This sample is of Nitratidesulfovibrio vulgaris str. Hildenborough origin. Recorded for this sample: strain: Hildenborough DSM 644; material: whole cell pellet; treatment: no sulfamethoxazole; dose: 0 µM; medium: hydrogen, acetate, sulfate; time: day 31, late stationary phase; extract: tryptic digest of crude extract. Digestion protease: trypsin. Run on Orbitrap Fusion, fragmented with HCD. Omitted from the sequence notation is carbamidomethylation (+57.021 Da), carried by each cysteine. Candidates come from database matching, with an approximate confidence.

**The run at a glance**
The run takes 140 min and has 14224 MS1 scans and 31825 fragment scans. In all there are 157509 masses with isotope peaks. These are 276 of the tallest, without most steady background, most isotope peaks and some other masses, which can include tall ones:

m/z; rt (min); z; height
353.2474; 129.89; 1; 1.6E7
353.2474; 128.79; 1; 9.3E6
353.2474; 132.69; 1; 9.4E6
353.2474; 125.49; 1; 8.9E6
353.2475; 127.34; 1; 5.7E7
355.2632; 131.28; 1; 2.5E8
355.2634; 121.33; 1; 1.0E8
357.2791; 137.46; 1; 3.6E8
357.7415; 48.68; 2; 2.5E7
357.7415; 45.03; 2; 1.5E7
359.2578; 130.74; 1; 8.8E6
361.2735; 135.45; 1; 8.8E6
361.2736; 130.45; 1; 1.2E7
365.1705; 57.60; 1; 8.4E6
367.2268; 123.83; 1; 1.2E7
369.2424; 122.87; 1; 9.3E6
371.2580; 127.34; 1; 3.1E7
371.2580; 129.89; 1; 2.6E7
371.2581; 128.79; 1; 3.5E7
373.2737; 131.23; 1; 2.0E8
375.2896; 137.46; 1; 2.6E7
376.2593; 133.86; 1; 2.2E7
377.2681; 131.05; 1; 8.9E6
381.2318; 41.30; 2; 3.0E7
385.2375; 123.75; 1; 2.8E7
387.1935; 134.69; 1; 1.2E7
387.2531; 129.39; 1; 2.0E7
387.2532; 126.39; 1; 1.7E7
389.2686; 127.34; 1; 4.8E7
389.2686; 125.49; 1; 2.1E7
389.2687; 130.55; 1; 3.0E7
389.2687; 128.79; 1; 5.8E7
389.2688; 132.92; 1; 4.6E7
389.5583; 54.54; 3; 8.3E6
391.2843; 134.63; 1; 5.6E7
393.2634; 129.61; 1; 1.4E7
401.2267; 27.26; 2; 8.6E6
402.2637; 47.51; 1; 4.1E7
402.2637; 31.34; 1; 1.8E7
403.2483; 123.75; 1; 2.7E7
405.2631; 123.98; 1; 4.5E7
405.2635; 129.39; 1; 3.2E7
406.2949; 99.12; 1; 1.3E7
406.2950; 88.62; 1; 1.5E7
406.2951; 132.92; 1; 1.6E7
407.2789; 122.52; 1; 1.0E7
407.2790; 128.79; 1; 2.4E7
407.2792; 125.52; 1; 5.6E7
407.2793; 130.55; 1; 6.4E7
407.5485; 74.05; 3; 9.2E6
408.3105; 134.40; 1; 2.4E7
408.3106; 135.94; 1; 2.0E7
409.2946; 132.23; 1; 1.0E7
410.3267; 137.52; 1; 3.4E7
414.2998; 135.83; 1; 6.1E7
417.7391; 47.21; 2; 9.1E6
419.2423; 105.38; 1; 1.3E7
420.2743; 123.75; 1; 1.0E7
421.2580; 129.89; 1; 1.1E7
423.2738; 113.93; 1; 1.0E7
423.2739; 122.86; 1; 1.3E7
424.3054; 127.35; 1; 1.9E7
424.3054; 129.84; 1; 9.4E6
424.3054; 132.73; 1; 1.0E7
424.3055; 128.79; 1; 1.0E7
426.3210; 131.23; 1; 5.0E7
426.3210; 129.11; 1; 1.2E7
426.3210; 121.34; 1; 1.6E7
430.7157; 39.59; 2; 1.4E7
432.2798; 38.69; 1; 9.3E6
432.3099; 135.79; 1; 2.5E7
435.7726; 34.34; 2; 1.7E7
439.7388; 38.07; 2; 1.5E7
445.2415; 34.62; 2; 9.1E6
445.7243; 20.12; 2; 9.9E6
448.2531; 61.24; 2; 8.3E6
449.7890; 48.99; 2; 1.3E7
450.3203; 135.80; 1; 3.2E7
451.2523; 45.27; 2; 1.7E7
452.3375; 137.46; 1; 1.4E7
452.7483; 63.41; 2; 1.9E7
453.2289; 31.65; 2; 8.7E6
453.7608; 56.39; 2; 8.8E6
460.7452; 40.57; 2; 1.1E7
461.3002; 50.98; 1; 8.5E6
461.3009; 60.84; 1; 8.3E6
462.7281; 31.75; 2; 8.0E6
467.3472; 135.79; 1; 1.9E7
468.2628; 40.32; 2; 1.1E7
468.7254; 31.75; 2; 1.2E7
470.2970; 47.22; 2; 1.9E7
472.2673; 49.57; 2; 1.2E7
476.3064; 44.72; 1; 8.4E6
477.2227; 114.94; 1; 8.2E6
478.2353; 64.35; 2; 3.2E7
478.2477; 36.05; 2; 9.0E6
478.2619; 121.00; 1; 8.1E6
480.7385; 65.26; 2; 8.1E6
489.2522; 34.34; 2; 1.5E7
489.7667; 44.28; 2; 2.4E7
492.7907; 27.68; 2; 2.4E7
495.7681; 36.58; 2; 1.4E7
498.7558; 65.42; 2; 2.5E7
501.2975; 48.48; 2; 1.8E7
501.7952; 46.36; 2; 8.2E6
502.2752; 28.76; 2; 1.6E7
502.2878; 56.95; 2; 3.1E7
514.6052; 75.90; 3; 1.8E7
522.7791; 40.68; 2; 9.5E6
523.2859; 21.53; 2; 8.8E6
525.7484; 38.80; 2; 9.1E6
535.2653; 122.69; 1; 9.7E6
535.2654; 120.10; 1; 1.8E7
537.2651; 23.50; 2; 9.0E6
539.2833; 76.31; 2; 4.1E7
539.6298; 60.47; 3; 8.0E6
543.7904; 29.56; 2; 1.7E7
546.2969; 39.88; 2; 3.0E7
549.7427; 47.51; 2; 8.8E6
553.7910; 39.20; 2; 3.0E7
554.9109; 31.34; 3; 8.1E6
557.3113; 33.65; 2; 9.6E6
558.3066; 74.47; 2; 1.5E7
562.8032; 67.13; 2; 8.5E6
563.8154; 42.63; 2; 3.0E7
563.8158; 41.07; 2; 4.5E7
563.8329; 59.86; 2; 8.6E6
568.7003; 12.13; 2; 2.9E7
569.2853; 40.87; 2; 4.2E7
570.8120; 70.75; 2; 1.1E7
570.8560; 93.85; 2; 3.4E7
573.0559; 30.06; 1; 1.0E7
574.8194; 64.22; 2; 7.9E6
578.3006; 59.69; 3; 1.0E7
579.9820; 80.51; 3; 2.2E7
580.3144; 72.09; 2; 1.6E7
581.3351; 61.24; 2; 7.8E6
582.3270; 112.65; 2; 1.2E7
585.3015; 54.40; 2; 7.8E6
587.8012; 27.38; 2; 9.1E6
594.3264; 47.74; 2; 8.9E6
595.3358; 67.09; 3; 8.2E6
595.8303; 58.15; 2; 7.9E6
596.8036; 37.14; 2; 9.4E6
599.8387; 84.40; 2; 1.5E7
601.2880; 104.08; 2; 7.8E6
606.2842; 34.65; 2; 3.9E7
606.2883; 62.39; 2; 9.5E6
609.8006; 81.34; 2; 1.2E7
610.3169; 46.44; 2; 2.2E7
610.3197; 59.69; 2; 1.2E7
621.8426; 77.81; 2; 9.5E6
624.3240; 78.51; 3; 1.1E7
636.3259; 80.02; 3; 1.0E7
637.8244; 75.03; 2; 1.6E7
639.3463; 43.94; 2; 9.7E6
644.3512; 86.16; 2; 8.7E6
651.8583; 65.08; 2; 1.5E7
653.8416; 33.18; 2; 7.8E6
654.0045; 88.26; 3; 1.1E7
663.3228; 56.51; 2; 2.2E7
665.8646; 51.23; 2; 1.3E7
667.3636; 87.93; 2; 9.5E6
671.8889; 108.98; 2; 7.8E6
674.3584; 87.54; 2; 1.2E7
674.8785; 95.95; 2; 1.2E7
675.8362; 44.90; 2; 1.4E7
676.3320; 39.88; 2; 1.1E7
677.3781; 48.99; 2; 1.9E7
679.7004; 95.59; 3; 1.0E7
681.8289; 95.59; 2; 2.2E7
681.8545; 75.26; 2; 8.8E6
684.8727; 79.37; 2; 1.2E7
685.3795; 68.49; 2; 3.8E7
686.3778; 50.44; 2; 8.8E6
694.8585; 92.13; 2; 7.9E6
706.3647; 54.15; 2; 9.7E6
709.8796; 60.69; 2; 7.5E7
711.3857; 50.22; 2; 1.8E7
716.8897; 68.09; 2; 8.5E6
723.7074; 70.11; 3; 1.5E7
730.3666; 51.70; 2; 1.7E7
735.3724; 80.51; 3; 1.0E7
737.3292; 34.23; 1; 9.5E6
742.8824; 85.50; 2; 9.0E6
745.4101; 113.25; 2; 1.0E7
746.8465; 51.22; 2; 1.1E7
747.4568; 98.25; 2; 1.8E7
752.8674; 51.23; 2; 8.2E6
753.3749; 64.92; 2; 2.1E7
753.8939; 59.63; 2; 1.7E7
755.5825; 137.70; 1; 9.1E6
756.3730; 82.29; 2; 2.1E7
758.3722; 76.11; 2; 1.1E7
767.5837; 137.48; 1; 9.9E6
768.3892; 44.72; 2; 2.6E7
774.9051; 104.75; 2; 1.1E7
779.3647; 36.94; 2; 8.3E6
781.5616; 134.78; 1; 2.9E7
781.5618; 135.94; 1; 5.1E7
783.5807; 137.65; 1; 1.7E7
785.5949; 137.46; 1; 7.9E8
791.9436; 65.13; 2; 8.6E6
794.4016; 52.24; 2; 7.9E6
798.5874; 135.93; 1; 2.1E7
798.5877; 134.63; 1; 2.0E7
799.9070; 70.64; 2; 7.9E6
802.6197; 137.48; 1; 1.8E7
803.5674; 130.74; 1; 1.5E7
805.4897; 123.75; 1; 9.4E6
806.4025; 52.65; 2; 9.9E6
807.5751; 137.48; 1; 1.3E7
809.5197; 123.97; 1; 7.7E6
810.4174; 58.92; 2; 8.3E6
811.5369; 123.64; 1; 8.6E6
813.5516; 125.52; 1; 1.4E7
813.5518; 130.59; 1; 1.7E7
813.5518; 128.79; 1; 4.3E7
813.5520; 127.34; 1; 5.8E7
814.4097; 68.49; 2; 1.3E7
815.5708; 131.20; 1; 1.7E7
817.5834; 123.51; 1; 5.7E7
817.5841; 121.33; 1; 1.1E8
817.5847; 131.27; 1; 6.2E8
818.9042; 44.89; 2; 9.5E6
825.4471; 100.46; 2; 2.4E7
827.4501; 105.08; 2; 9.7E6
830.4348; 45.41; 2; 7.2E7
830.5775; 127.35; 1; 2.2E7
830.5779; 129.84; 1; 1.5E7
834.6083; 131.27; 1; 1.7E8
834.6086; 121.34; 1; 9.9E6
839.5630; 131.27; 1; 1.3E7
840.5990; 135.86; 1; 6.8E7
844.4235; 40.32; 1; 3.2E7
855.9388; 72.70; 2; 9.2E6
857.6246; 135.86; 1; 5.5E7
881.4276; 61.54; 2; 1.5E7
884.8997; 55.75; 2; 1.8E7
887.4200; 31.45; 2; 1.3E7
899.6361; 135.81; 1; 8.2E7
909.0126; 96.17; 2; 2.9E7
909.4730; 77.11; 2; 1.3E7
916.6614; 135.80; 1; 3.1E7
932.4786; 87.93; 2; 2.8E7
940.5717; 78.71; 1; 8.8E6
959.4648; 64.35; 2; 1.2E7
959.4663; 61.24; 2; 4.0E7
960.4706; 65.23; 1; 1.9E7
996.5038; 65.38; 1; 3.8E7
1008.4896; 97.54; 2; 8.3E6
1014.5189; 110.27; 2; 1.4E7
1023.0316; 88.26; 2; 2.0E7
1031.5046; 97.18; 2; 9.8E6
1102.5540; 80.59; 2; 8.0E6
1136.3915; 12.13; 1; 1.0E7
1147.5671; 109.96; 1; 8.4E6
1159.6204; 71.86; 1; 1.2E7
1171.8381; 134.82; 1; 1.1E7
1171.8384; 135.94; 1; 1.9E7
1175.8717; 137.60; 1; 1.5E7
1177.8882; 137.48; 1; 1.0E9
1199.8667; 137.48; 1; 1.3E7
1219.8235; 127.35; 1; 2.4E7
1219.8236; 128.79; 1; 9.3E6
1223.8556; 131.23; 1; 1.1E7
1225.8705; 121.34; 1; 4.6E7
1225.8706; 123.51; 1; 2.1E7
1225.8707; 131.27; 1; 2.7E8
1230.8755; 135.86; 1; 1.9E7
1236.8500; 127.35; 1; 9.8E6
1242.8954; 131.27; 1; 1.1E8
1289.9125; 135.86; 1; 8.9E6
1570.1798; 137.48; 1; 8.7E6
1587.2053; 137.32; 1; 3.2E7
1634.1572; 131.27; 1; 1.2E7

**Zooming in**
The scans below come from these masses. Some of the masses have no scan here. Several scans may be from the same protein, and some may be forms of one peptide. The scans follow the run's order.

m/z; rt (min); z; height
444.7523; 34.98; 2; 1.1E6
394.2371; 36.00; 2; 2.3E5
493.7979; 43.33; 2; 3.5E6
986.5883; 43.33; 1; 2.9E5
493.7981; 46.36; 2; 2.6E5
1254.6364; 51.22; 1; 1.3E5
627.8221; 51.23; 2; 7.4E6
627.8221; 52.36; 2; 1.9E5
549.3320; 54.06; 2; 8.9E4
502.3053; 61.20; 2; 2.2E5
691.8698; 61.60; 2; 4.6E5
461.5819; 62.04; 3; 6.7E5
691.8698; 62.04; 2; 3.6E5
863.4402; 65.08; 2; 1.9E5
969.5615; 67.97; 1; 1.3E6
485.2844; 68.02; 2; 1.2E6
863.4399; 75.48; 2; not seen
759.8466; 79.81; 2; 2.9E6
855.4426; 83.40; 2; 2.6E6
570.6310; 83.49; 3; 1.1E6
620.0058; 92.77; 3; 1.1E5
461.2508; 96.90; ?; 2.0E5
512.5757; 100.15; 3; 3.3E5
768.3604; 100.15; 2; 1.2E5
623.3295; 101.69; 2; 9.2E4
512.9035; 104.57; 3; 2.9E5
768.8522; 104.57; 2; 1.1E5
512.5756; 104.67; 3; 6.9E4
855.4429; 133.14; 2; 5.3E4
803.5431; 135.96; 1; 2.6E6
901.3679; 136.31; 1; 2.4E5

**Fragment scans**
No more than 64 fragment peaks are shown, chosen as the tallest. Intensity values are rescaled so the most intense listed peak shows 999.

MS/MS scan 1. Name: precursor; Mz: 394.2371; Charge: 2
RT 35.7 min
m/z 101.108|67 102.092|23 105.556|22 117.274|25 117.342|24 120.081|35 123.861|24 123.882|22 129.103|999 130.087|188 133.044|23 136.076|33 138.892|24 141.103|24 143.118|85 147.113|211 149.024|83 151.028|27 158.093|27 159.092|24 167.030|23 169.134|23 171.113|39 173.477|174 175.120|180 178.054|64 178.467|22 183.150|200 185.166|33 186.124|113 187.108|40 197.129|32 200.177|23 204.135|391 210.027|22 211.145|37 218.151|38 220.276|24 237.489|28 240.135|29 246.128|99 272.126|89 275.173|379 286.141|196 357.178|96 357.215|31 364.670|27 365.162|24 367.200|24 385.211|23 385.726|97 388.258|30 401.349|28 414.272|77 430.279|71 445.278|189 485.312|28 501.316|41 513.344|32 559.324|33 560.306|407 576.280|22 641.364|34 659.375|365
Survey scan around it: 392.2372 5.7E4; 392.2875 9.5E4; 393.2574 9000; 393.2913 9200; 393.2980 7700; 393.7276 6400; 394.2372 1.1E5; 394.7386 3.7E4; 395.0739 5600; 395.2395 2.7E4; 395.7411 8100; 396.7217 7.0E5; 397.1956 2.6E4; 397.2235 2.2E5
Candidate sequences:
#1 KVDGLAGK (confidence 0.99)
Protein: Uncharacterized protein (DVU_0133, Q72FT0)
Assigned peaks:
- y1 +K, 147.113
- y2 +G, 204.135
- y3 +A, 275.173
- y4 +L, 388.258
- y5 +G, 445.278
- y6 +D, 560.306
- y7 +V, 659.375
- b7, 641.364
- y1-18, 129.103
- y1-17, 130.087
- y2-18, 186.124
- y2-17, 187.108
- b2-17, 211.145
- a1, 101.108
- a2, 200.177
- p-17(2+), 385.726
- int(GL-28), 143.118
- int(GL), 171.113
- int(VDG), 272.126
- int(DGL), 286.141
- int(DGLA), 357.178
- int(VDGL), 385.211

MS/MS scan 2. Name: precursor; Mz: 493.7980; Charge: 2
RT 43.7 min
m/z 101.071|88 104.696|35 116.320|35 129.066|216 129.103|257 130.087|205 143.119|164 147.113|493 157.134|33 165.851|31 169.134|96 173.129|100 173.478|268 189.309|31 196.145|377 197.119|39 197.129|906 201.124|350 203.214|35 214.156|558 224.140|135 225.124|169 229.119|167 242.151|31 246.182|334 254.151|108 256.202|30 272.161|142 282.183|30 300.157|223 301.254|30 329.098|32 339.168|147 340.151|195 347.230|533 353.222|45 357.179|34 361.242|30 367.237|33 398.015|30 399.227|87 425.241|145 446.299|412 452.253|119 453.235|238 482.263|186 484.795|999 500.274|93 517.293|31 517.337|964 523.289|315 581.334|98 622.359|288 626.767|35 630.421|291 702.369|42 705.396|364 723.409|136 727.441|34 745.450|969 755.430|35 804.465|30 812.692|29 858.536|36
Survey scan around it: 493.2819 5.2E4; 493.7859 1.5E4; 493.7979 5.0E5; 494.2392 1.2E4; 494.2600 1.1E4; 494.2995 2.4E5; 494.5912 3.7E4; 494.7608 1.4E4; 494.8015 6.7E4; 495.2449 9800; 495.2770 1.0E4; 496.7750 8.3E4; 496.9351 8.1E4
Candidate sequences:
#1 QIDLAVTVK (confidence 0.99)
Protein: Uncharacterized protein (DVU_0133, Q72FT0)
Assigned peaks:
- y1 +K, 147.113
- y2 +V, 246.182
- y3 +T, 347.230
- y4 +V, 446.299
- y5 +A, 517.337
- y6 +L, 630.421
- y7 +D, 745.450
- y8 +I, 858.536
- b2 +QI, 242.151
- b3 +D, 357.179
- y1-18, 129.103
- y1-17, 130.087
- y7-18, 727.441
- b2-18, 224.140
- b2-17, 225.124
- b3-18, 339.168
- b3-17, 340.151
- b4-18, 452.253
- b4-17, 453.235
- b5-18, 523.289
- b6-18, 622.359
- b7-18, 723.409
- a1, 101.071
- a2, 214.156
- p-18(2+), 484.795
- int(VT-28), 173.129
- int(VT), 201.124
- int(ID), 229.119
- int(AVT-18), 254.151
- int(AVT), 272.161
- int(DLA), 300.157
- int(DLAV), 399.227

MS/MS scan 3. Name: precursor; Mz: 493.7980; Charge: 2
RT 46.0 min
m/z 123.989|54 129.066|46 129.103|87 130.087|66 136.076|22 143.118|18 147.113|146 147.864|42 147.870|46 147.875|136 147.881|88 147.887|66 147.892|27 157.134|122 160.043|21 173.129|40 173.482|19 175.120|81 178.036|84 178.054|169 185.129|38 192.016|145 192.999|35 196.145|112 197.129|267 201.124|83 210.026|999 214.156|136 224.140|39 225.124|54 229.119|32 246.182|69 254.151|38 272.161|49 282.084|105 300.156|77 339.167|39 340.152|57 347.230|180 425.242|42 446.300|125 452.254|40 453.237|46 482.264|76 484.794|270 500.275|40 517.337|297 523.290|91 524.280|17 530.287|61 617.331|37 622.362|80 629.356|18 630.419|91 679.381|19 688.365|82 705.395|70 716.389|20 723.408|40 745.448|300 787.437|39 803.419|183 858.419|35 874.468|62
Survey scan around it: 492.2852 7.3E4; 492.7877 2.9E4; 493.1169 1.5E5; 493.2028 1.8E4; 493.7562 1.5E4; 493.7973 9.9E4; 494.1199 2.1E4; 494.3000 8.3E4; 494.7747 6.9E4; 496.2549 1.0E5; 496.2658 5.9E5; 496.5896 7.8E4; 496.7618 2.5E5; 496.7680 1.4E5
Same precursor as scan 2, but 2 min later. Recurring here: scan 2's y1, y2, y3, y4, y5, y6 and y7.
Candidate sequences:
#1 QIDLAVTVK (confidence 0.99)
Protein: Uncharacterized protein (DVU_0133, Q72FT0)
Assigned peaks:
- y1 +K, 147.113
- y2 +V, 246.182
- y3 +T, 347.230
- y4 +V, 446.300
- y5 +A, 517.337
- y6 +L, 630.419
- y7 +D, 745.448
- y1-18, 129.103
- y1-17, 130.087
- b2-18, 224.140
- b2-17, 225.124
- b3-18, 339.167
- b3-17, 340.152
- b4-18, 452.254
- b4-17, 453.237
- b5-18, 523.290
- b6-18, 622.362
- b7-18, 723.408
- a2, 214.156
- p-18(2+), 484.794
- int(AVT-18), 254.151
- int(AVT), 272.161
- int(DLA), 300.156

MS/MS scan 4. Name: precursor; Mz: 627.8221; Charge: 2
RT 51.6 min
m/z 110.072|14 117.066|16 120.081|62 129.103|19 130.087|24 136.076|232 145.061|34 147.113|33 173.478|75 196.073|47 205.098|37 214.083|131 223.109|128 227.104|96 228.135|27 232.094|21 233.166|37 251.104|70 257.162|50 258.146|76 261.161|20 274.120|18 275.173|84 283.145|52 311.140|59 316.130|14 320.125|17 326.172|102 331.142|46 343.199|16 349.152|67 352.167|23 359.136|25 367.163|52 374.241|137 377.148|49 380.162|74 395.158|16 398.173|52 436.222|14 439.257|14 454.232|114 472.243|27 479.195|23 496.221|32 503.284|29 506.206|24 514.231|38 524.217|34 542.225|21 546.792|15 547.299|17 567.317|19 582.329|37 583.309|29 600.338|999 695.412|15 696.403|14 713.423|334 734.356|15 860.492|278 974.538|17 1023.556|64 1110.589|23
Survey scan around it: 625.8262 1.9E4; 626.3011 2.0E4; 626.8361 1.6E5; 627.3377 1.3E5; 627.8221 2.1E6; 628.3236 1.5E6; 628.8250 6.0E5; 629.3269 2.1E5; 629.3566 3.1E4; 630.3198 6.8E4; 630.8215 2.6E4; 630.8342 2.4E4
Candidate sequences:
#1 GSSYFIPEVQK (confidence 0.99)
Protein: Uncharacterized protein (DVU_0133, Q72FT0)
Assigned peaks:
- y1 +K, 147.113
- y2 +Q, 275.173
- y3 +V, 374.241
- y4 +E, 503.284
- y5 +P, 600.338
- y6 +I, 713.423
- y7 +F, 860.492
- y8 +Y, 1023.556
- y9 +S, 1110.589
- b2 +GS, 145.061
- b3 +S, 232.094
- b4 +Y, 395.158
- b5 +F, 542.225
- y1-18, 129.103
- y1-17, 130.087
- y2-18, 257.162
- y2-17, 258.146
- y5-18, 582.329
- y5-17, 583.309
- y6-18, 695.412
- y6-17, 696.403
- y9-18(2+), 546.792
- b3-18, 214.083
- b4-18, 377.148
- b5-18, 524.217
- b7-18, 734.356
- a2, 117.066
- a4, 367.163
- a5, 514.231
- int(SY-28), 223.109
- int(PE), 227.104
- int(VQ), 228.135
- int(FI-28), 233.166
- int(SY), 251.104
- int(FI), 261.161
- int(YF-28), 283.145
- int(YF), 311.140
- int(PEV), 326.172
- int(SYF-18), 380.162
- int(SYF), 398.173
- int(IPEV), 439.257
- int(PEVQ), 454.232
- imm(F), 120.081
- imm(Y), 136.076
- y9-18(2+) M+1, 547.299

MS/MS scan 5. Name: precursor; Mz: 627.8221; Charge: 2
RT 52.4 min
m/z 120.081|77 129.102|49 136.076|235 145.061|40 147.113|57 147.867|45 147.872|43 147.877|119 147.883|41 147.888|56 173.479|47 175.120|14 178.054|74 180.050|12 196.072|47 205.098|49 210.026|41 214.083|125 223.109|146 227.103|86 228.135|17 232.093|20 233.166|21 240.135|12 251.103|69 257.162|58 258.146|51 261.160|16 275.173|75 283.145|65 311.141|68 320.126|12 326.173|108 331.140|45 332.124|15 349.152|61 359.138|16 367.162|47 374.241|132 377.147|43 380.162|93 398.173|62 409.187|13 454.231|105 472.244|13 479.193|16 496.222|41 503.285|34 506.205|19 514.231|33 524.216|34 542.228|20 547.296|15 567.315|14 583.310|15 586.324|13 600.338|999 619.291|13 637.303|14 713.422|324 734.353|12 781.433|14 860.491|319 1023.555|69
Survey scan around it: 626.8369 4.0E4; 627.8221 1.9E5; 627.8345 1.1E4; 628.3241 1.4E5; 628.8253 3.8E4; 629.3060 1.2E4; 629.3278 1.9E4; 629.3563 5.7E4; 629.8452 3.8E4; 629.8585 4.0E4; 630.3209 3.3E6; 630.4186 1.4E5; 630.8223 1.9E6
Same precursor as scan 4. The peaks in common include scan 4's y1, y2, y3, y4, y5, y6, y7 and y8.
Candidate sequences:
#1 GSSYFIPEVQK (confidence 0.99)
Protein: Uncharacterized protein (DVU_0133, Q72FT0)
Assigned peaks:
- y1 +K, 147.113
- y2 +Q, 275.173
- y3 +V, 374.241
- y4 +E, 503.285
- y5 +P, 600.338
- y6 +I, 713.422
- y7 +F, 860.491
- y8 +Y, 1023.555
- b2 +GS, 145.061
- b3 +S, 232.093
- b5 +YF, 542.228
- y1-18, 129.102
- y2-18, 257.162
- y2-17, 258.146
- y5-17, 583.310
- b3-18, 214.083
- b4-18, 377.147
- b5-18, 524.216
- b6-18, 637.303
- b7-18, 734.353
- a5, 514.231
- int(SY-28), 223.109
- int(PE), 227.103
- int(VQ), 228.135
- int(FI-28), 233.166
- int(SY), 251.103
- int(FI), 261.160
- int(YF-28), 283.145
- int(YF), 311.141
- int(PEV), 326.173
- int(SYF-18), 380.162
- int(SYF), 398.173
- int(PEVQ), 454.231
- imm(F), 120.081
- imm(Y), 136.076

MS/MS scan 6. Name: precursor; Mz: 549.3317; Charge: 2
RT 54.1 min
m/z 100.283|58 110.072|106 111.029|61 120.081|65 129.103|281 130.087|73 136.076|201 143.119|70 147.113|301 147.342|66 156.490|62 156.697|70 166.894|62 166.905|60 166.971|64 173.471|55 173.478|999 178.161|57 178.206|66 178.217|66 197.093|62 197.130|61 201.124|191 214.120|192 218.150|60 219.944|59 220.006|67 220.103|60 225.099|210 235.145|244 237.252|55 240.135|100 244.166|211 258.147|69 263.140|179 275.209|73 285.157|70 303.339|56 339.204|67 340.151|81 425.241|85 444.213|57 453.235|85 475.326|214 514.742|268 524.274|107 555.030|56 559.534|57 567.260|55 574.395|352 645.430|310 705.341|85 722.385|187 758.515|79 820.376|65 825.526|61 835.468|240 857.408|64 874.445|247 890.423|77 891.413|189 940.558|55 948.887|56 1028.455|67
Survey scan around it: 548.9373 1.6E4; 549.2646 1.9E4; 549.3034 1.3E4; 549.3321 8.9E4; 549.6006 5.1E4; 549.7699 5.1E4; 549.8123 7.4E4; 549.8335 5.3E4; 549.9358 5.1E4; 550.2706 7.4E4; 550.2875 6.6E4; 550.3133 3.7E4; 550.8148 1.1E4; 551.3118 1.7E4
Candidate sequences:
#1 (pyro)-QIDLAVTVKK (confidence 0.99)
Protein: Uncharacterized protein (DVU_0133, Q72FT0)
Assigned peaks:
- y1 +K, 147.113
- y2 +K, 275.209
- y4 +TV, 475.326
- y5 +V, 574.395
- y6 +A, 645.430
- y7 +L, 758.515
- b3 +(pyro)-QID, 340.151
- b4 +L, 453.235
- b5 +A, 524.274
- y1-18, 129.103
- y1-17, 130.087
- a2, 197.130
- a4, 425.241

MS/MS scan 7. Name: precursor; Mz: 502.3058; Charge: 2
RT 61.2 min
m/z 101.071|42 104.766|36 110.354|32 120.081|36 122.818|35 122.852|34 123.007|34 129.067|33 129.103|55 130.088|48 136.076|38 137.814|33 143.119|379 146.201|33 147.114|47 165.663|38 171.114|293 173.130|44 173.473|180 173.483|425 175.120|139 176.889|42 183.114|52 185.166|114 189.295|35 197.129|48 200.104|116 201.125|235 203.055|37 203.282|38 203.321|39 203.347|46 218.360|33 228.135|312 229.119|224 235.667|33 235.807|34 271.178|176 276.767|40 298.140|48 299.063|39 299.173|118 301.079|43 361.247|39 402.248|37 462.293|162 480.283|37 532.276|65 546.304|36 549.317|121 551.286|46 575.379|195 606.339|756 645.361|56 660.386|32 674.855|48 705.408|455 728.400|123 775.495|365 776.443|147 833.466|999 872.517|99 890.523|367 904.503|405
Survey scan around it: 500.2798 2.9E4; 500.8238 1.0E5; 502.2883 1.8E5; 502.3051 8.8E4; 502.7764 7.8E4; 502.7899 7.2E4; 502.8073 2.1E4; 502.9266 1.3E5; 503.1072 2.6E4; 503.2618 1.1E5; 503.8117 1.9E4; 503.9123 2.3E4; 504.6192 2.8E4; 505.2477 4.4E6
Candidate sequences:
#1 IDSLLTTLK (confidence 0.99)
Protein: Conserved domain protein (DVU_2669, Q728D4)
Assigned peaks:
- y1 +K, 147.114
- y3 +TL, 361.247
- y4 +T, 462.293
- y5 +L, 575.379
- y7 +SL, 775.495
- y8 +D, 890.523
- b2 +ID, 229.119
- y1-18, 129.103
- y1-17, 130.088
- y8-18, 872.517
- b3-18, 298.140
- a2, 201.125

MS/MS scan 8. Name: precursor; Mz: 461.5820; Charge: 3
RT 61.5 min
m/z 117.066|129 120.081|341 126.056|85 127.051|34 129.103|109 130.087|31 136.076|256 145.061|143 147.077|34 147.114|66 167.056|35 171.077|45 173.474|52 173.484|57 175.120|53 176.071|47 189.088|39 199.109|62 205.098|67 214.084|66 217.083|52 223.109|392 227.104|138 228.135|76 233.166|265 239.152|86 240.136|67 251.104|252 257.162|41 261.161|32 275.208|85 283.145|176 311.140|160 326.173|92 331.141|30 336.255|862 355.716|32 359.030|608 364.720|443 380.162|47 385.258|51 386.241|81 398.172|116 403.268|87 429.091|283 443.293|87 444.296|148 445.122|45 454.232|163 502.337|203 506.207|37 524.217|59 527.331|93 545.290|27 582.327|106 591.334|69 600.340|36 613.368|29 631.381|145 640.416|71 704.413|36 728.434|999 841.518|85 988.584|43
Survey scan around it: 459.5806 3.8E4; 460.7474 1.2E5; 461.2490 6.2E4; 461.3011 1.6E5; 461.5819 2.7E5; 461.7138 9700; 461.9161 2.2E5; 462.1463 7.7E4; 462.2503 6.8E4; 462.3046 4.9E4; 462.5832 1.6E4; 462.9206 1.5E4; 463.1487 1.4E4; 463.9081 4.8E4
Against scan 4, the neutral mass is about 128.09 Da heavier. The peaks in common include scan 4's b2 and y1. Moved by the same mass: scan 4's y2 to 403.268 (y3 here), y3 to 502.337 (y4 here), y4 to 631.381 (y5 here), y5 to 728.434 (y6 here), y6 to 841.518 (y7 here).
Candidate sequences:
#1 GSSYFIPEVQKK (confidence 0.99)
Protein: Uncharacterized protein (DVU_0133, Q72FT0)
Assigned peaks:
- y1 +K, 147.114
- y2 +K, 275.208
- y3 +Q, 403.268
- y4 +V, 502.337
- y5 +E, 631.381
- y6 +P, 728.434
- y6(2+), 364.720
- y7 +I, 841.518
- y8 +F, 988.584
- b2 +GS, 145.061
- y1-18, 129.103
- y1-17, 130.087
- y3-18, 385.258
- y3-17, 386.241
- y5-18, 613.368
- y6-18(2+), 355.716
- b2-18, 127.051
- b3-18, 214.084
- b5-18, 524.217
- a2, 117.066
- int(PEV), 326.173
- int(SYF-18), 380.162
- int(SYF), 398.172
- int(PEVQ), 454.232
- int(PEVQK), 582.327
- imm(F), 120.081
- imm(Y), 136.076

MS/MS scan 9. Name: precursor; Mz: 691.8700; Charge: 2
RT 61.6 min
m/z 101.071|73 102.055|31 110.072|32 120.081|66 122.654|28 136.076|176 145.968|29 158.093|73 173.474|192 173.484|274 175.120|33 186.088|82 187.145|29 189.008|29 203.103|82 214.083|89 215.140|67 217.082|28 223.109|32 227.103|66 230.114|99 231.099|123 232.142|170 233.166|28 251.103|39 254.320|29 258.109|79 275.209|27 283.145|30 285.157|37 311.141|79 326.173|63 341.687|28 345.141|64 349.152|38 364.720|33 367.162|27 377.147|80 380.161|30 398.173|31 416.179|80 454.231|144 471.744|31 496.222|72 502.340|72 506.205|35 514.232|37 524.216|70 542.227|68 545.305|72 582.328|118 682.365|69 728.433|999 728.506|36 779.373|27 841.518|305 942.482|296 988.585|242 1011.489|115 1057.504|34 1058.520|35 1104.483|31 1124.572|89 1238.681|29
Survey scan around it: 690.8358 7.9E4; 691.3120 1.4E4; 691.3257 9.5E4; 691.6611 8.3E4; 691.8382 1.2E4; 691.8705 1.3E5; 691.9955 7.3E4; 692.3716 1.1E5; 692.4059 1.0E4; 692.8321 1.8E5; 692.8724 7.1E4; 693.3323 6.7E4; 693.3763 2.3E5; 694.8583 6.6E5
The same neutral mass as scan 8, at another charge and at about the same time. Shared peaks include that scan's y2, y4, y6, y6(2+), y7 and y8.
Candidate sequences:
#1 GSSYFIPEVQKK (confidence 0.99)
Protein: Uncharacterized protein (DVU_0133, Q72FT0)
Assigned peaks:
- y2 +KK, 275.209
- y4 +VQ, 502.340
- y6 +PE, 728.433
- y6(2+), 364.720
- y7 +I, 841.518
- y8 +F, 988.585
- y10 +SY, 1238.681
- b5, 542.227
- b3-18, 214.083
- b4-18, 377.147
- b5-18, 524.216
- a5, 514.232
- int(PEV), 326.173
- int(SYF-18), 380.161
- int(SYF), 398.173
- int(PEVQ), 454.231
- int(PEVQK), 582.328
- imm(Q), 101.071
- imm(E), 102.055
- imm(F), 120.081
- imm(Y), 136.076

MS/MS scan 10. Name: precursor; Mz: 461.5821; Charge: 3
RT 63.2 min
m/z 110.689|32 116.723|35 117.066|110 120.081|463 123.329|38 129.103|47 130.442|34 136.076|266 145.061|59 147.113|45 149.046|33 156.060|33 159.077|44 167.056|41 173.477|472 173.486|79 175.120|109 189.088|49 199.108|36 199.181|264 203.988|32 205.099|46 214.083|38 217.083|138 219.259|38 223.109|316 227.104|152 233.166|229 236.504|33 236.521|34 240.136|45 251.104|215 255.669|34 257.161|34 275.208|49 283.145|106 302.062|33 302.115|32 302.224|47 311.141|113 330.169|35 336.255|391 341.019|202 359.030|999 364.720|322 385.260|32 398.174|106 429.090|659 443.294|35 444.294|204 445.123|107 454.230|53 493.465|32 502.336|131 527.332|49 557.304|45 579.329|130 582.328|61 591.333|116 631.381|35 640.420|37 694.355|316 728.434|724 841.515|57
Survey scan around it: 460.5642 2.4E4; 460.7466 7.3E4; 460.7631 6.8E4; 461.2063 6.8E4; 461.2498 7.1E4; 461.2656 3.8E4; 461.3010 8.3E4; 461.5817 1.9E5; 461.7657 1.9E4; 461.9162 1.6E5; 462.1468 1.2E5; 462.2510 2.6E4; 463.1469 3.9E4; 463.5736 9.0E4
Same precursor as scan 8, but 2 min later. Recurring here: that scan's b2, y1, y2, y4, y5, y6, y6(2+) and y7.
Candidate sequences:
#1 GSSYFIPEVQKK (confidence 0.99)
Protein: Uncharacterized protein (DVU_0133, Q72FT0)
Assigned peaks:
- y1 +K, 147.113
- y2 +K, 275.208
- y4 +VQ, 502.336
- y5 +E, 631.381
- y6 +P, 728.434
- y6(2+), 364.720
- y7 +I, 841.515
- b2 +GS, 145.061
- y1-18, 129.103
- y3-18, 385.260
- b3-18, 214.083
- a2, 117.066
- int(SYF), 398.174
- int(PEVQ), 454.230
- int(PEVQK), 582.328
- imm(F), 120.081
- imm(Y), 136.076

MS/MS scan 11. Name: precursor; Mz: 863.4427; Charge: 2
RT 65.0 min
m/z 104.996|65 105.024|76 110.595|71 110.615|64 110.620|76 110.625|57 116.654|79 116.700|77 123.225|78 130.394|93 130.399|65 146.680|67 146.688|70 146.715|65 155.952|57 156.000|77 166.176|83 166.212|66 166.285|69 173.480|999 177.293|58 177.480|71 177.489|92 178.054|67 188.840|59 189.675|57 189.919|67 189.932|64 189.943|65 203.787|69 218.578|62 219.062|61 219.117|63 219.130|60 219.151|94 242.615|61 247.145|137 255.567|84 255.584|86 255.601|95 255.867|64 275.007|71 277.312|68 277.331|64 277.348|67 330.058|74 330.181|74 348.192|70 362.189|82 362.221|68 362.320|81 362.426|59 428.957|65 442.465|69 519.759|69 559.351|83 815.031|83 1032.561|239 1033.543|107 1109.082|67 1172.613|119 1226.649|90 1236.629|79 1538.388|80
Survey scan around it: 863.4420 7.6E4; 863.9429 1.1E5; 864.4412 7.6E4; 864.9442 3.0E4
Candidate sequences:
#1 VFTAAGM(ox)TATAEGEILK (confidence 0.90)
Protein: Uncharacterized protein (DVU_0133, Q72FT0)
Assigned peaks:
- y5, 559.351
- y10, 1032.561
- y12 +GM(ox), 1236.629
- b2 +VF, 247.145
- b3 +T, 348.192
- y12-64, 1172.613
- b3-18, 330.181
- a2, 219.151

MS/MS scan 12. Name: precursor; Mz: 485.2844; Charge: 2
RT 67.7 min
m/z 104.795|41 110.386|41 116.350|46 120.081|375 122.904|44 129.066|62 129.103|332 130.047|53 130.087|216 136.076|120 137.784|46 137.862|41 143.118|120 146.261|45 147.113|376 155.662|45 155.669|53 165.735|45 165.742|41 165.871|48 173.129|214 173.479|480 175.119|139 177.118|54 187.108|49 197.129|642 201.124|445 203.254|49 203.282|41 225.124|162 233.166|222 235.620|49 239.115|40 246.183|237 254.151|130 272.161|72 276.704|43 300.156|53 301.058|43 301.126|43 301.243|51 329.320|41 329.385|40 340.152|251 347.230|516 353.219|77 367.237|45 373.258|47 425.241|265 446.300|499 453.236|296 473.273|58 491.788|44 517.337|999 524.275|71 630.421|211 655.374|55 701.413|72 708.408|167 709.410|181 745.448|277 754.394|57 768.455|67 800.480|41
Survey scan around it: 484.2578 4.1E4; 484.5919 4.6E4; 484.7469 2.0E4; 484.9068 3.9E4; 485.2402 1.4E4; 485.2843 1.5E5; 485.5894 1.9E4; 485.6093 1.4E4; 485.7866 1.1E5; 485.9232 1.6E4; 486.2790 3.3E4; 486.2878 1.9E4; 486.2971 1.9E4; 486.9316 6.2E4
Compared with scan 2, this peptide measures about 17.03 Da lighter. Shared peaks include that scan's y1, y2, y3, y4, y5, y6 and y7. Shifted by that mass: that scan's b2 to 225.124, b3 to 340.152.
Candidate sequences:
#1 (pyro)-QIDLAVTVK (confidence 0.99)
Protein: Uncharacterized protein (DVU_0133, Q72FT0)
Assigned peaks:
- y1 +K, 147.113
- y2 +V, 246.183
- y3 +T, 347.230
- y4 +V, 446.300
- y5 +A, 517.337
- y6 +L, 630.421
- y7 +D, 745.448
- b2 +(pyro)-QI, 225.124
- b3 +D, 340.152
- b4 +L, 453.236
- b5 +A, 524.275
- y1-18, 129.103
- y1-17, 130.087
- a2, 197.129
- a4, 425.241
- int(VT-28), 173.129
- int(VT), 201.124
- int(AVT-18), 254.151
- int(AVT), 272.161
- int(DLA), 300.156

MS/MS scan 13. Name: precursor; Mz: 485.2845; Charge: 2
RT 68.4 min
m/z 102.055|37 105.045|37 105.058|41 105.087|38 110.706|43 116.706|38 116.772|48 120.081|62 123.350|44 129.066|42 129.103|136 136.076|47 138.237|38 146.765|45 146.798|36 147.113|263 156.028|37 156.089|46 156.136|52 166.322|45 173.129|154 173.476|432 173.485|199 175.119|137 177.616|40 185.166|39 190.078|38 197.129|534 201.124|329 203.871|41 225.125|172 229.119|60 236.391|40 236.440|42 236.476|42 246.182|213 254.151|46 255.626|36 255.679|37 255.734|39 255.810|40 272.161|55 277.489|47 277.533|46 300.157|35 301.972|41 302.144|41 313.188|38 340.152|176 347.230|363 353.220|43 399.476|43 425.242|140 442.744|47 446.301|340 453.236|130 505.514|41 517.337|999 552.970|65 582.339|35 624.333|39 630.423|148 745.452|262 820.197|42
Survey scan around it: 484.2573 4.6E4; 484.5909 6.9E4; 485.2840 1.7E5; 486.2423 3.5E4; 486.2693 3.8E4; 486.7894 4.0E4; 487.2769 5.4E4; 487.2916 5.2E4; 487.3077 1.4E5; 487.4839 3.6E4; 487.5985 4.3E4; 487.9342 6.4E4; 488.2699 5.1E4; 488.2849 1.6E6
Same precursor as scan 12. The peaks in common include that scan's b4, y1, y2, y3, y4, y5, y6 and y7.
Candidate sequences:
#1 (pyro)-QIDLAVTVK (confidence 0.99)
Protein: Uncharacterized protein (DVU_0133, Q72FT0)
Assigned peaks:
- y1 +K, 147.113
- y2 +V, 246.182
- y3 +T, 347.230
- y4 +V, 446.301
- y5 +A, 517.337
- y6 +L, 630.423
- y7 +D, 745.452
- b2 +(pyro)-QI, 225.125
- b3 +D, 340.152
- b4 +L, 453.236
- y1-18, 129.103
- a2, 197.129
- a4, 425.242
- int(VT-28), 173.129
- int(VT), 201.124
- int(ID), 229.119
- int(AVT-18), 254.151
- int(AVT), 272.161
- int(DLA), 300.157

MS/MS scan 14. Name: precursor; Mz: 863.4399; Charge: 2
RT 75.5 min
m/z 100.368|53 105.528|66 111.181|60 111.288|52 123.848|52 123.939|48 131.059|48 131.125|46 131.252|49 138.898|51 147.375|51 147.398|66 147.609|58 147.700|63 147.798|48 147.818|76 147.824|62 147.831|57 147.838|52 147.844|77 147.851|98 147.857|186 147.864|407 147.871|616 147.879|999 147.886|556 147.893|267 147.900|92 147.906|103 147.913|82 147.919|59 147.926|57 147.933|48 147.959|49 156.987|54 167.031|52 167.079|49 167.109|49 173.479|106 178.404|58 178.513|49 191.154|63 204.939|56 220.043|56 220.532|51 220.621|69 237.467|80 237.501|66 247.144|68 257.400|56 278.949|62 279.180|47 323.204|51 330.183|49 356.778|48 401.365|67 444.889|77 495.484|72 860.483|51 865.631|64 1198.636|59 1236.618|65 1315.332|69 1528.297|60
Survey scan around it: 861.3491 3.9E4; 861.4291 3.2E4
Candidate sequences:
#1 VFTAAGM(ox)TATAEGEILK (confidence 0.60)
Protein: Uncharacterized protein (DVU_0133, Q72FT0), if the peptide is right
Assigned peaks:
- y8, 860.483
- y12, 1236.618
- b2 +VF, 247.144
- b3-18, 330.183

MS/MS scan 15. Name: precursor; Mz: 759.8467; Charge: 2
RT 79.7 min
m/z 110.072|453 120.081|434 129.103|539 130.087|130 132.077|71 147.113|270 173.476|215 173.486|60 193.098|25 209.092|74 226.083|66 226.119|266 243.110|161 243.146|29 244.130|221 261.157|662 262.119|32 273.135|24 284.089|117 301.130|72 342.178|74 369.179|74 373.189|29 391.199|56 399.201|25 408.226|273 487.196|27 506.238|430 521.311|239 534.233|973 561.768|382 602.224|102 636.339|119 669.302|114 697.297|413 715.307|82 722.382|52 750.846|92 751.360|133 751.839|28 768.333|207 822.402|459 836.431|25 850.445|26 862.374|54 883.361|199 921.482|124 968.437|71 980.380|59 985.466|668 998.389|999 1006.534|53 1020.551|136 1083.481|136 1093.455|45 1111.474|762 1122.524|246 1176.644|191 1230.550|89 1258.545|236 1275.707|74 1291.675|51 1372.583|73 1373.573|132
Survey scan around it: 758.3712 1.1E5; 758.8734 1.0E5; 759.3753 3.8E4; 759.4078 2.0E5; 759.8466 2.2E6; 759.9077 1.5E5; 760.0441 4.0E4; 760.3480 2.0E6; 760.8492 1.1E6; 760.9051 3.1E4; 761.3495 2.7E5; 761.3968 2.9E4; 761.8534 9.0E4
Candidate sequences:
#1 EN(-nh3)GLHYADDLFNK (confidence 0.45)
Protein: Uncharacterized protein (DVU_0133, Q72FT0), if the peptide is right
Assigned peaks:
- y1 +K, 147.113
- y2 +N, 261.157
- y3 +F, 408.226
- y4 +L, 521.311
- y5 +D, 636.339
- y6 +D, 751.360
- y7 +A, 822.402
- y8 +Y, 985.466
- y9 +H, 1122.524
- y9(2+), 561.768
- b3 +EN(-nh3)G, 284.089
- b5 +LH, 534.233
- b6 +Y, 697.297
- b7 +A, 768.333
- b8 +D, 883.361
- b9 +D, 998.389
- b10 +L, 1111.474
- b11 +F, 1258.545
- b12 +N, 1372.583
- y1-18, 129.103
- y1-17, 130.087
- y2-18, 243.146
- y2-17, 244.130
- y3-17, 391.199
- y8-17, 968.437
- b9-18, 980.380
- b10-18, 1093.455
- a5, 506.238
- a6, 669.302
- a10, 1083.481
- a11, 1230.550
- p-18(2+), 750.846
- int(FN), 262.119
- int(HY-28), 273.135
- int(HY), 301.130
- int(HYAD), 487.196
- imm(H), 110.072
- imm(F), 120.081

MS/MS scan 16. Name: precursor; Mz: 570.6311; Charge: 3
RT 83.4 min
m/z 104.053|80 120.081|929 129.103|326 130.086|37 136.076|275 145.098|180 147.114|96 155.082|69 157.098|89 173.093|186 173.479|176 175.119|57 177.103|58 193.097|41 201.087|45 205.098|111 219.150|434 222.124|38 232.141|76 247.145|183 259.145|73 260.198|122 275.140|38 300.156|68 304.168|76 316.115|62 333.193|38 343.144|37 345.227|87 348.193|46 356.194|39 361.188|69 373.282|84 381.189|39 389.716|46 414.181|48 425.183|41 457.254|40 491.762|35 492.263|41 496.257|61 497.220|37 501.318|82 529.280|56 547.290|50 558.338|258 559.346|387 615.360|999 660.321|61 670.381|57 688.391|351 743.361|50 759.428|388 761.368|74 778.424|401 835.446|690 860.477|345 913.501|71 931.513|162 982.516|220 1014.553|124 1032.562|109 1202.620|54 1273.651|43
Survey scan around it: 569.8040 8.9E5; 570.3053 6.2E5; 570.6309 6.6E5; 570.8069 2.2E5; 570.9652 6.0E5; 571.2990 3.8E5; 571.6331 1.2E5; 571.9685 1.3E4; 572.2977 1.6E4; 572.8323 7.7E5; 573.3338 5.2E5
Compared with scan 11, this peptide measures about 16.00 Da lighter. Shared peaks include scan 11's b2, b3, y5 and y10.
Candidate sequences:
#1 VFTAAGMTATAEGEILK (confidence 0.99)
Protein: Uncharacterized protein (DVU_0133, Q72FT0)
Assigned peaks:
- y1 +K, 147.114
- y2 +L, 260.198
- y3 +I, 373.282
- y5 +GE, 559.346
- y6 +E, 688.391
- y7 +A, 759.428
- y8 +T, 860.477
- y9 +A, 931.513
- y10 +T, 1032.562
- b2 +VF, 247.145
- b3 +T, 348.193
- b6 +AAG, 547.290
- y1-18, 129.103
- y1-17, 130.086
- y6-18, 670.381
- y9-18, 913.501
- y9-18(2+), 457.254
- y10-18, 1014.553
- y12-18, 1202.620
- y13-18, 1273.651
- b6-18, 529.280
- b7-18, 660.321
- b8-18, 761.368
- a2, 219.150
- int(TA-28), 145.098
- int(TA-18), 155.082
- int(TA), 173.093
- int(AE), 201.087
- int(GEI), 300.156
- int(EGE), 316.115
- imm(M), 104.053
- imm(F), 120.081

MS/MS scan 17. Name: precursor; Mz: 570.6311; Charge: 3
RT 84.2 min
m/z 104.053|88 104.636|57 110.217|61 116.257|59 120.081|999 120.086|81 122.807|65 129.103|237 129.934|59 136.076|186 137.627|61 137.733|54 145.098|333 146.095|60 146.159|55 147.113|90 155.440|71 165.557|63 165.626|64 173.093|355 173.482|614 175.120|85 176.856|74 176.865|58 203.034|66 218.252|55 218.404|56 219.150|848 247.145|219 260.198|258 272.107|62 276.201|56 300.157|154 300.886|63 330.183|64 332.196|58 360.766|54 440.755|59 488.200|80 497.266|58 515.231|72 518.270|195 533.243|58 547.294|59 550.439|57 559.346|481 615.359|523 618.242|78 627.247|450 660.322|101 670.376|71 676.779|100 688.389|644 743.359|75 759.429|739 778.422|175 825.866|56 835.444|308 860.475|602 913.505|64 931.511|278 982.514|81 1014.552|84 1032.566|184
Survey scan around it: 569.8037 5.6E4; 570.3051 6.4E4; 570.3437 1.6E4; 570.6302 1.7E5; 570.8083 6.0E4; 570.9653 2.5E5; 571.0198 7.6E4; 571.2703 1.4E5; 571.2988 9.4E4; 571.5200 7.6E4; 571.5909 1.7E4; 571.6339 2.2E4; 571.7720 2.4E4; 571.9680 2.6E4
Same precursor as scan 16. Shared peaks include that scan's y1, y2, y5, y6, y7, y8, y9 and y10.
Candidate sequences:
#1 VFTAAGMTATAEGEILK (confidence 0.99)
Protein: Uncharacterized protein (DVU_0133, Q72FT0)
Assigned peaks:
- y1 +K, 147.113
- y2 +L, 260.198
- y5 +GEI, 559.346
- y6 +E, 688.389
- y7 +A, 759.429
- y8 +T, 860.475
- y9 +A, 931.511
- y10 +T, 1032.566
- b2 +VF, 247.145
- b6, 547.294
- y1-18, 129.103
- y6-18, 670.376
- y9-18, 913.505
- y10-18, 1014.552
- b3-18, 330.183
- b7-18, 660.322
- a2, 219.150
- int(TA-28), 145.098
- int(TA), 173.093
- int(GEI), 300.157
- imm(M), 104.053
- imm(F), 120.081

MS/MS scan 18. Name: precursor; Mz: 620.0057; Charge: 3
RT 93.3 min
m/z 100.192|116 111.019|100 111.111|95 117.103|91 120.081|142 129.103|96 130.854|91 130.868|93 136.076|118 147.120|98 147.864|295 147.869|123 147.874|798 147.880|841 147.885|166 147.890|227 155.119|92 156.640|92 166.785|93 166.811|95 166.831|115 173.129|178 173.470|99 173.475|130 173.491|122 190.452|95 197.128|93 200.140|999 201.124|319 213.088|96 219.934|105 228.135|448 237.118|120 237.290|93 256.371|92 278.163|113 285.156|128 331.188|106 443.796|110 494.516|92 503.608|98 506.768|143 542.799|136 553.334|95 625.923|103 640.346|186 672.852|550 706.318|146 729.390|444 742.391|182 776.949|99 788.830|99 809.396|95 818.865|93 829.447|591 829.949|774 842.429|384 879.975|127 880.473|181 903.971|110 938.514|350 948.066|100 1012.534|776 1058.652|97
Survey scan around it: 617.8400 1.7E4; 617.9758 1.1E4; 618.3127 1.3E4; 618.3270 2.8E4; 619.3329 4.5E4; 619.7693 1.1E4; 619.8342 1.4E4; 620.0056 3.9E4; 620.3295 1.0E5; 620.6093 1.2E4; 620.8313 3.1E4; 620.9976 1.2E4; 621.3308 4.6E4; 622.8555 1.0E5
Candidate sequences:
#1 VTSLLAQLESLREENR (confidence 0.80)
Protein: Conserved domain protein (DVU_2669, Q728D4), if the peptide is right
Assigned peaks:
- y11(2+), 672.852
- y12(2+) +L, 729.390
- y14(2+) +SL, 829.447
- y15(2+) +T, 879.975
- b2 +VT, 201.124
- b9-17, 938.514
- a2, 173.129
- y14(2+) M+1, 829.949
- y15(2+) M+1, 880.473

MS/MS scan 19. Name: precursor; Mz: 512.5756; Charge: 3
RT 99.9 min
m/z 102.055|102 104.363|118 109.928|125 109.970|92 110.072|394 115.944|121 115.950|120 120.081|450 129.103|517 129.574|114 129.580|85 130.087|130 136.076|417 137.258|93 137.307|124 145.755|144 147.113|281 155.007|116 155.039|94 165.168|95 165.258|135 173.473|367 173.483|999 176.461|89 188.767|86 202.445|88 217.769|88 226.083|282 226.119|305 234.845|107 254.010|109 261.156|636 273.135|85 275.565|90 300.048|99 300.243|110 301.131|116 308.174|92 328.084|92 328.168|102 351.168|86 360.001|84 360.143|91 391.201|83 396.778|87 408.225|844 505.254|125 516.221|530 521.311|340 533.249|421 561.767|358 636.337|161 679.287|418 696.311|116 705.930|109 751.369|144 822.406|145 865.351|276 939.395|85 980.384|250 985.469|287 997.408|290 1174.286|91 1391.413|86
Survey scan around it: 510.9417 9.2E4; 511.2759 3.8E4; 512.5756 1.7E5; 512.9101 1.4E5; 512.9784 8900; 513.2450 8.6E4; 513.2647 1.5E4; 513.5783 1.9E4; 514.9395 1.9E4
Candidate sequences:
#1 ENGLHYADDLFNK (confidence 0.99)
Protein: Uncharacterized protein (DVU_0133, Q72FT0)
Assigned peaks:
- y1 +K, 147.113
- y2 +N, 261.156
- y3 +F, 408.225
- y4 +L, 521.311
- y5 +D, 636.337
- y6 +D, 751.369
- y7 +A, 822.406
- y8 +Y, 985.469
- y9(2+) +H, 561.767
- y1-18, 129.103
- y1-17, 130.087
- y3-17, 391.201
- b2-18, 226.083
- b5-18, 533.249
- b6-18, 696.311
- b9-18, 997.408
- a1, 102.055
- int(HY-28), 273.135
- int(HY), 301.131
- int(GLH), 308.174
- imm(H), 110.072
- imm(F), 120.081
- imm(Y), 136.076

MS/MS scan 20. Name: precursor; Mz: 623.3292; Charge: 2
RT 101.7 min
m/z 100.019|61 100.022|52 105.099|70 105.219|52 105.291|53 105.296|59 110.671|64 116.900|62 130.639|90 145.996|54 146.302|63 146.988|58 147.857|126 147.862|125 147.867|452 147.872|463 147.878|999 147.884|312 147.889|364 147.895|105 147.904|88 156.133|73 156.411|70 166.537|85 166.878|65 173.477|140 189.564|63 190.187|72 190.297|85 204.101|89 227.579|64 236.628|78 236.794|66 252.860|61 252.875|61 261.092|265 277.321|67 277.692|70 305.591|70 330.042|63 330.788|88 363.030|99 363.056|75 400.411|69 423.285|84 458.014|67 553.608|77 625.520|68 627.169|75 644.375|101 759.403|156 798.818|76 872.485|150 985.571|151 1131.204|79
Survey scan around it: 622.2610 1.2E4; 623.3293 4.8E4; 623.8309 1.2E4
Candidate sequences:
#1 MELLDLLENR (confidence 0.90)
Protein: Conserved domain protein (DVU_2669, Q728D4)
Assigned peaks:
- y5, 644.375
- y6 +D, 759.403
- y7 +L, 872.485
- y8 +L, 985.571
- b2 +ME, 261.092

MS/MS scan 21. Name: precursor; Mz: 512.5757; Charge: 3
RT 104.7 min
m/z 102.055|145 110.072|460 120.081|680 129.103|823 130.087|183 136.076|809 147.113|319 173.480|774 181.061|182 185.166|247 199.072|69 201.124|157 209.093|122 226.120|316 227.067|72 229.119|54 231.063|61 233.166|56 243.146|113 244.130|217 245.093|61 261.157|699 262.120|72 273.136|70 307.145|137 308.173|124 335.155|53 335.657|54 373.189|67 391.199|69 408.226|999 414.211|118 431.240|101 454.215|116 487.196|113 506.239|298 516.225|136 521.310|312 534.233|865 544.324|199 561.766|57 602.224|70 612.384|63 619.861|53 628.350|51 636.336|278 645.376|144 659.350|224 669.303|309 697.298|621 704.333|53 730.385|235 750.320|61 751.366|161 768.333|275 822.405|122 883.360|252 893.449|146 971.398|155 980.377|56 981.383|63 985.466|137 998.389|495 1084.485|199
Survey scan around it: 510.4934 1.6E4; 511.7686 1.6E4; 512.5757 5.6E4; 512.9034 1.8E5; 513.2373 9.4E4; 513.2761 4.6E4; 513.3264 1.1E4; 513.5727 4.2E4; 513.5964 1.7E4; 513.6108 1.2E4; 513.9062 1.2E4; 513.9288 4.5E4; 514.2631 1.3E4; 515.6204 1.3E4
Same precursor as scan 19, but 5 min later. Shared peaks include that scan's y2, y3, y4, y5, y6, y7, y8 and y9(2+).
Candidate sequences:
#1 ENGLHYADDLFNK (confidence 0.99)
Protein: Uncharacterized protein (DVU_0133, Q72FT0)
Assigned peaks:
- y1 +K, 147.113
- y2 +N, 261.157
- y3 +F, 408.226
- y4 +L, 521.310
- y5 +D, 636.336
- y6 +D, 751.366
- y7 +A, 822.405
- y8 +Y, 985.466
- y9(2+) +H, 561.766
- y1-18, 129.103
- y1-17, 130.087
- y2-18, 243.146
- y2-17, 244.130
- y3-17, 391.199
- b2-17, 227.067
- b5-17, 534.233
- b6-17, 697.298
- b7-17, 768.333
- b8-17, 883.360
- b9-17, 998.389
- a1, 102.055
- int(DL-28), 201.124
- int(DL), 229.119
- int(DD), 231.063
- int(FN), 262.120
- int(GLH), 308.173
- int(HYAD), 487.196
- imm(H), 110.072
- imm(F), 120.081
- imm(Y), 136.076

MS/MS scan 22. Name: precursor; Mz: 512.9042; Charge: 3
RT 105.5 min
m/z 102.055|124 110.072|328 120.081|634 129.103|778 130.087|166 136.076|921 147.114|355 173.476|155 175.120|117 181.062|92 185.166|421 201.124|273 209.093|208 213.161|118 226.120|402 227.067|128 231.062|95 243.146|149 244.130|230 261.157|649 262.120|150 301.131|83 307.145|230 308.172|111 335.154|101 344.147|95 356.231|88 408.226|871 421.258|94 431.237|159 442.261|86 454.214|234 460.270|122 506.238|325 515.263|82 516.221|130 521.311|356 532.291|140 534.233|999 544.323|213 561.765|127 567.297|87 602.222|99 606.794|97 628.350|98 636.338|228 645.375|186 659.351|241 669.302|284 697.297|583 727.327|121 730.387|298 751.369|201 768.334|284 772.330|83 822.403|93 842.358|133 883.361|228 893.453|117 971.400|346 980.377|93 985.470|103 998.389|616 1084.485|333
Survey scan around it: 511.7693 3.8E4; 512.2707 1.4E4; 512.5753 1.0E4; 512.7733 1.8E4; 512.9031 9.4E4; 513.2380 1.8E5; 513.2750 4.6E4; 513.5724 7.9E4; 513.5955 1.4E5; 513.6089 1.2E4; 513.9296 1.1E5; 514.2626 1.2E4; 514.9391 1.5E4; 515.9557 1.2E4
Against scan 21, the neutral mass is about 0.99 Da heavier. Recurring here: that scan's y2, y3, y4, y5, y6, y7, y8 and y9(2+).
Candidate sequences:
#1 EN(deam)GLHYADDLFNK (confidence 0.95)
Protein: Uncharacterized protein (DVU_0133, Q72FT0)
Assigned peaks:
- y1 +K, 147.114
- y2 +N, 261.157
- y3 +F, 408.226
- y4 +L, 521.311
- y5 +D, 636.338
- y6 +D, 751.369
- y7 +A, 822.403
- y8 +Y, 985.470
- y9(2+) +H, 561.765
- y1-18, 129.103
- y1-17, 130.087
- y2-18, 243.146
- y2-17, 244.130
- b2-18, 227.067
- b5-18, 534.233
- b6-18, 697.297
- b7-18, 768.334
- b8-18, 883.361
- b9-18, 998.389
- a1, 102.055
- int(DD), 231.062
- int(FN), 262.120
- int(HY), 301.131
- int(GLH), 308.172
- int(DDL), 344.147
- imm(H), 110.072
- imm(F), 120.081
- imm(Y), 136.076

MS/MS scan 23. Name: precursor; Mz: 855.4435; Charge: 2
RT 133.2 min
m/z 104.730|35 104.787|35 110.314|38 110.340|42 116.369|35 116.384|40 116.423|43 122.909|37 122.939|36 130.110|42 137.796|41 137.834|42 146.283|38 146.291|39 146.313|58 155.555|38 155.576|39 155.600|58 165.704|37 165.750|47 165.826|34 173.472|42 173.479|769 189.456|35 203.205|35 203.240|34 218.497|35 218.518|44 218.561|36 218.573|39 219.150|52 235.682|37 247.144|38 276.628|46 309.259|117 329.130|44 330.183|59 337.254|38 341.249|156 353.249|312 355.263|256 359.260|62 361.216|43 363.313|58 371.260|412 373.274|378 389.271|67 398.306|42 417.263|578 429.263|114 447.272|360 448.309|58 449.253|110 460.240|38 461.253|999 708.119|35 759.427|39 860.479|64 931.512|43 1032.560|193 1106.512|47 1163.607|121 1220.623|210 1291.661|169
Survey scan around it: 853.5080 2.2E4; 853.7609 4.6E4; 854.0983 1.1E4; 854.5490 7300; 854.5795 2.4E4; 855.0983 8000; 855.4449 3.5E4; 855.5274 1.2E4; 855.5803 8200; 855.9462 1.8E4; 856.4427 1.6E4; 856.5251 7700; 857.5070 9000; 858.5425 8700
The same neutral mass as scan 16, in a different charge state, but 50 min later. The peaks in common include scan 16's b2, y7, y8, y9 and y10.
Candidate sequences:
#1 VFTAAGMTATAEGEILK (confidence 0.99)
Protein: Uncharacterized protein (DVU_0133, Q72FT0)
Assigned peaks:
- y7, 759.427
- y8 +T, 860.479
- y9 +A, 931.512
- y10 +T, 1032.560
- y11 +M, 1163.607
- y12 +G, 1220.623
- y13 +A, 1291.661
- b2 +VF, 247.144
- b3-18, 330.183
- a2, 219.150

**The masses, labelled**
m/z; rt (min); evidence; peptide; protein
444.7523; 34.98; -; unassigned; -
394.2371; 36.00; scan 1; KVDGLAGK; Uncharacterized protein (Q72FT0)
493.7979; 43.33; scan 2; QIDLAVTVK; Uncharacterized protein (Q72FT0)
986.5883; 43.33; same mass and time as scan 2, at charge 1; QIDLAVTVK; Uncharacterized protein (Q72FT0)
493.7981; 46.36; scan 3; QIDLAVTVK; Uncharacterized protein (Q72FT0)
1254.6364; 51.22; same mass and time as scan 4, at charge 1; GSSYFIPEVQK; Uncharacterized protein (Q72FT0)
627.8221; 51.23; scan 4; GSSYFIPEVQK; Uncharacterized protein (Q72FT0)
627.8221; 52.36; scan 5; GSSYFIPEVQK; Uncharacterized protein (Q72FT0)
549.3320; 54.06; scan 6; (pyro)-QIDLAVTVKK; Uncharacterized protein (Q72FT0)
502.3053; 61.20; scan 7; IDSLLTTLK; Conserved domain protein (Q728D4)
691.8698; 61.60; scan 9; GSSYFIPEVQKK; Uncharacterized protein (Q72FT0)
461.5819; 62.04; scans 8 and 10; GSSYFIPEVQKK; Uncharacterized protein (Q72FT0)
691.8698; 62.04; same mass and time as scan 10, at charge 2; GSSYFIPEVQKK; Uncharacterized protein (Q72FT0)
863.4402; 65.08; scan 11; VFTAAGM(ox)TATAEGEILK; Uncharacterized protein (Q72FT0)
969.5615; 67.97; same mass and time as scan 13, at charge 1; (pyro)-QIDLAVTVK; Uncharacterized protein (Q72FT0)
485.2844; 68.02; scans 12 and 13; (pyro)-QIDLAVTVK; Uncharacterized protein (Q72FT0)
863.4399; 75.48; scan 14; VFTAAGM(ox)TATAEGEILK (uncertain); Uncharacterized protein (Q72FT0), if the peptide is right
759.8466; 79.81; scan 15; EN(-nh3)GLHYADDLFNK (only a guess); Uncharacterized protein (Q72FT0), if the peptide is right
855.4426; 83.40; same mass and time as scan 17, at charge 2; VFTAAGMTATAEGEILK; Uncharacterized protein (Q72FT0)
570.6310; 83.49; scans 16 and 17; VFTAAGMTATAEGEILK; Uncharacterized protein (Q72FT0)
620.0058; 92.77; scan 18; VTSLLAQLESLREENR (uncertain); Conserved domain protein (Q728D4), if the peptide is right
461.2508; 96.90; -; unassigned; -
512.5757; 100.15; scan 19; ENGLHYADDLFNK; Uncharacterized protein (Q72FT0)
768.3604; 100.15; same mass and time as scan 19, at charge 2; ENGLHYADDLFNK; Uncharacterized protein (Q72FT0)
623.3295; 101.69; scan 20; MELLDLLENR; Conserved domain protein (Q728D4)
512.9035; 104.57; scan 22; EN(deam)GLHYADDLFNK; Uncharacterized protein (Q72FT0)
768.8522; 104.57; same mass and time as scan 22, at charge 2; EN(deam)GLHYADDLFNK; Uncharacterized protein (Q72FT0)
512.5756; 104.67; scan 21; ENGLHYADDLFNK; Uncharacterized protein (Q72FT0)
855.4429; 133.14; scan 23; VFTAAGMTATAEGEILK; Uncharacterized protein (Q72FT0)
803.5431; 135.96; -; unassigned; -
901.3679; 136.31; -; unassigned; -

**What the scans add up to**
- Scans 1, 2, 3, 4, 5, 6, 8, 9, 10, 11, 12, 13, 16, 17, 19, 21, 22 and 23: 7 peptides of Uncharacterized protein (DVU_0133, Q72FT0). These scans cover residues 38-50, 54-82 and 92-108 of its 240 residues. Scans 14 and 15 may belong here too.
- Scans 7 and 20: 2 peptides of Conserved domain protein (DVU_2669, Q728D4). These scans cover residues 1-10 and 64-72 of its 78 residues. Scan 18 may belong here too.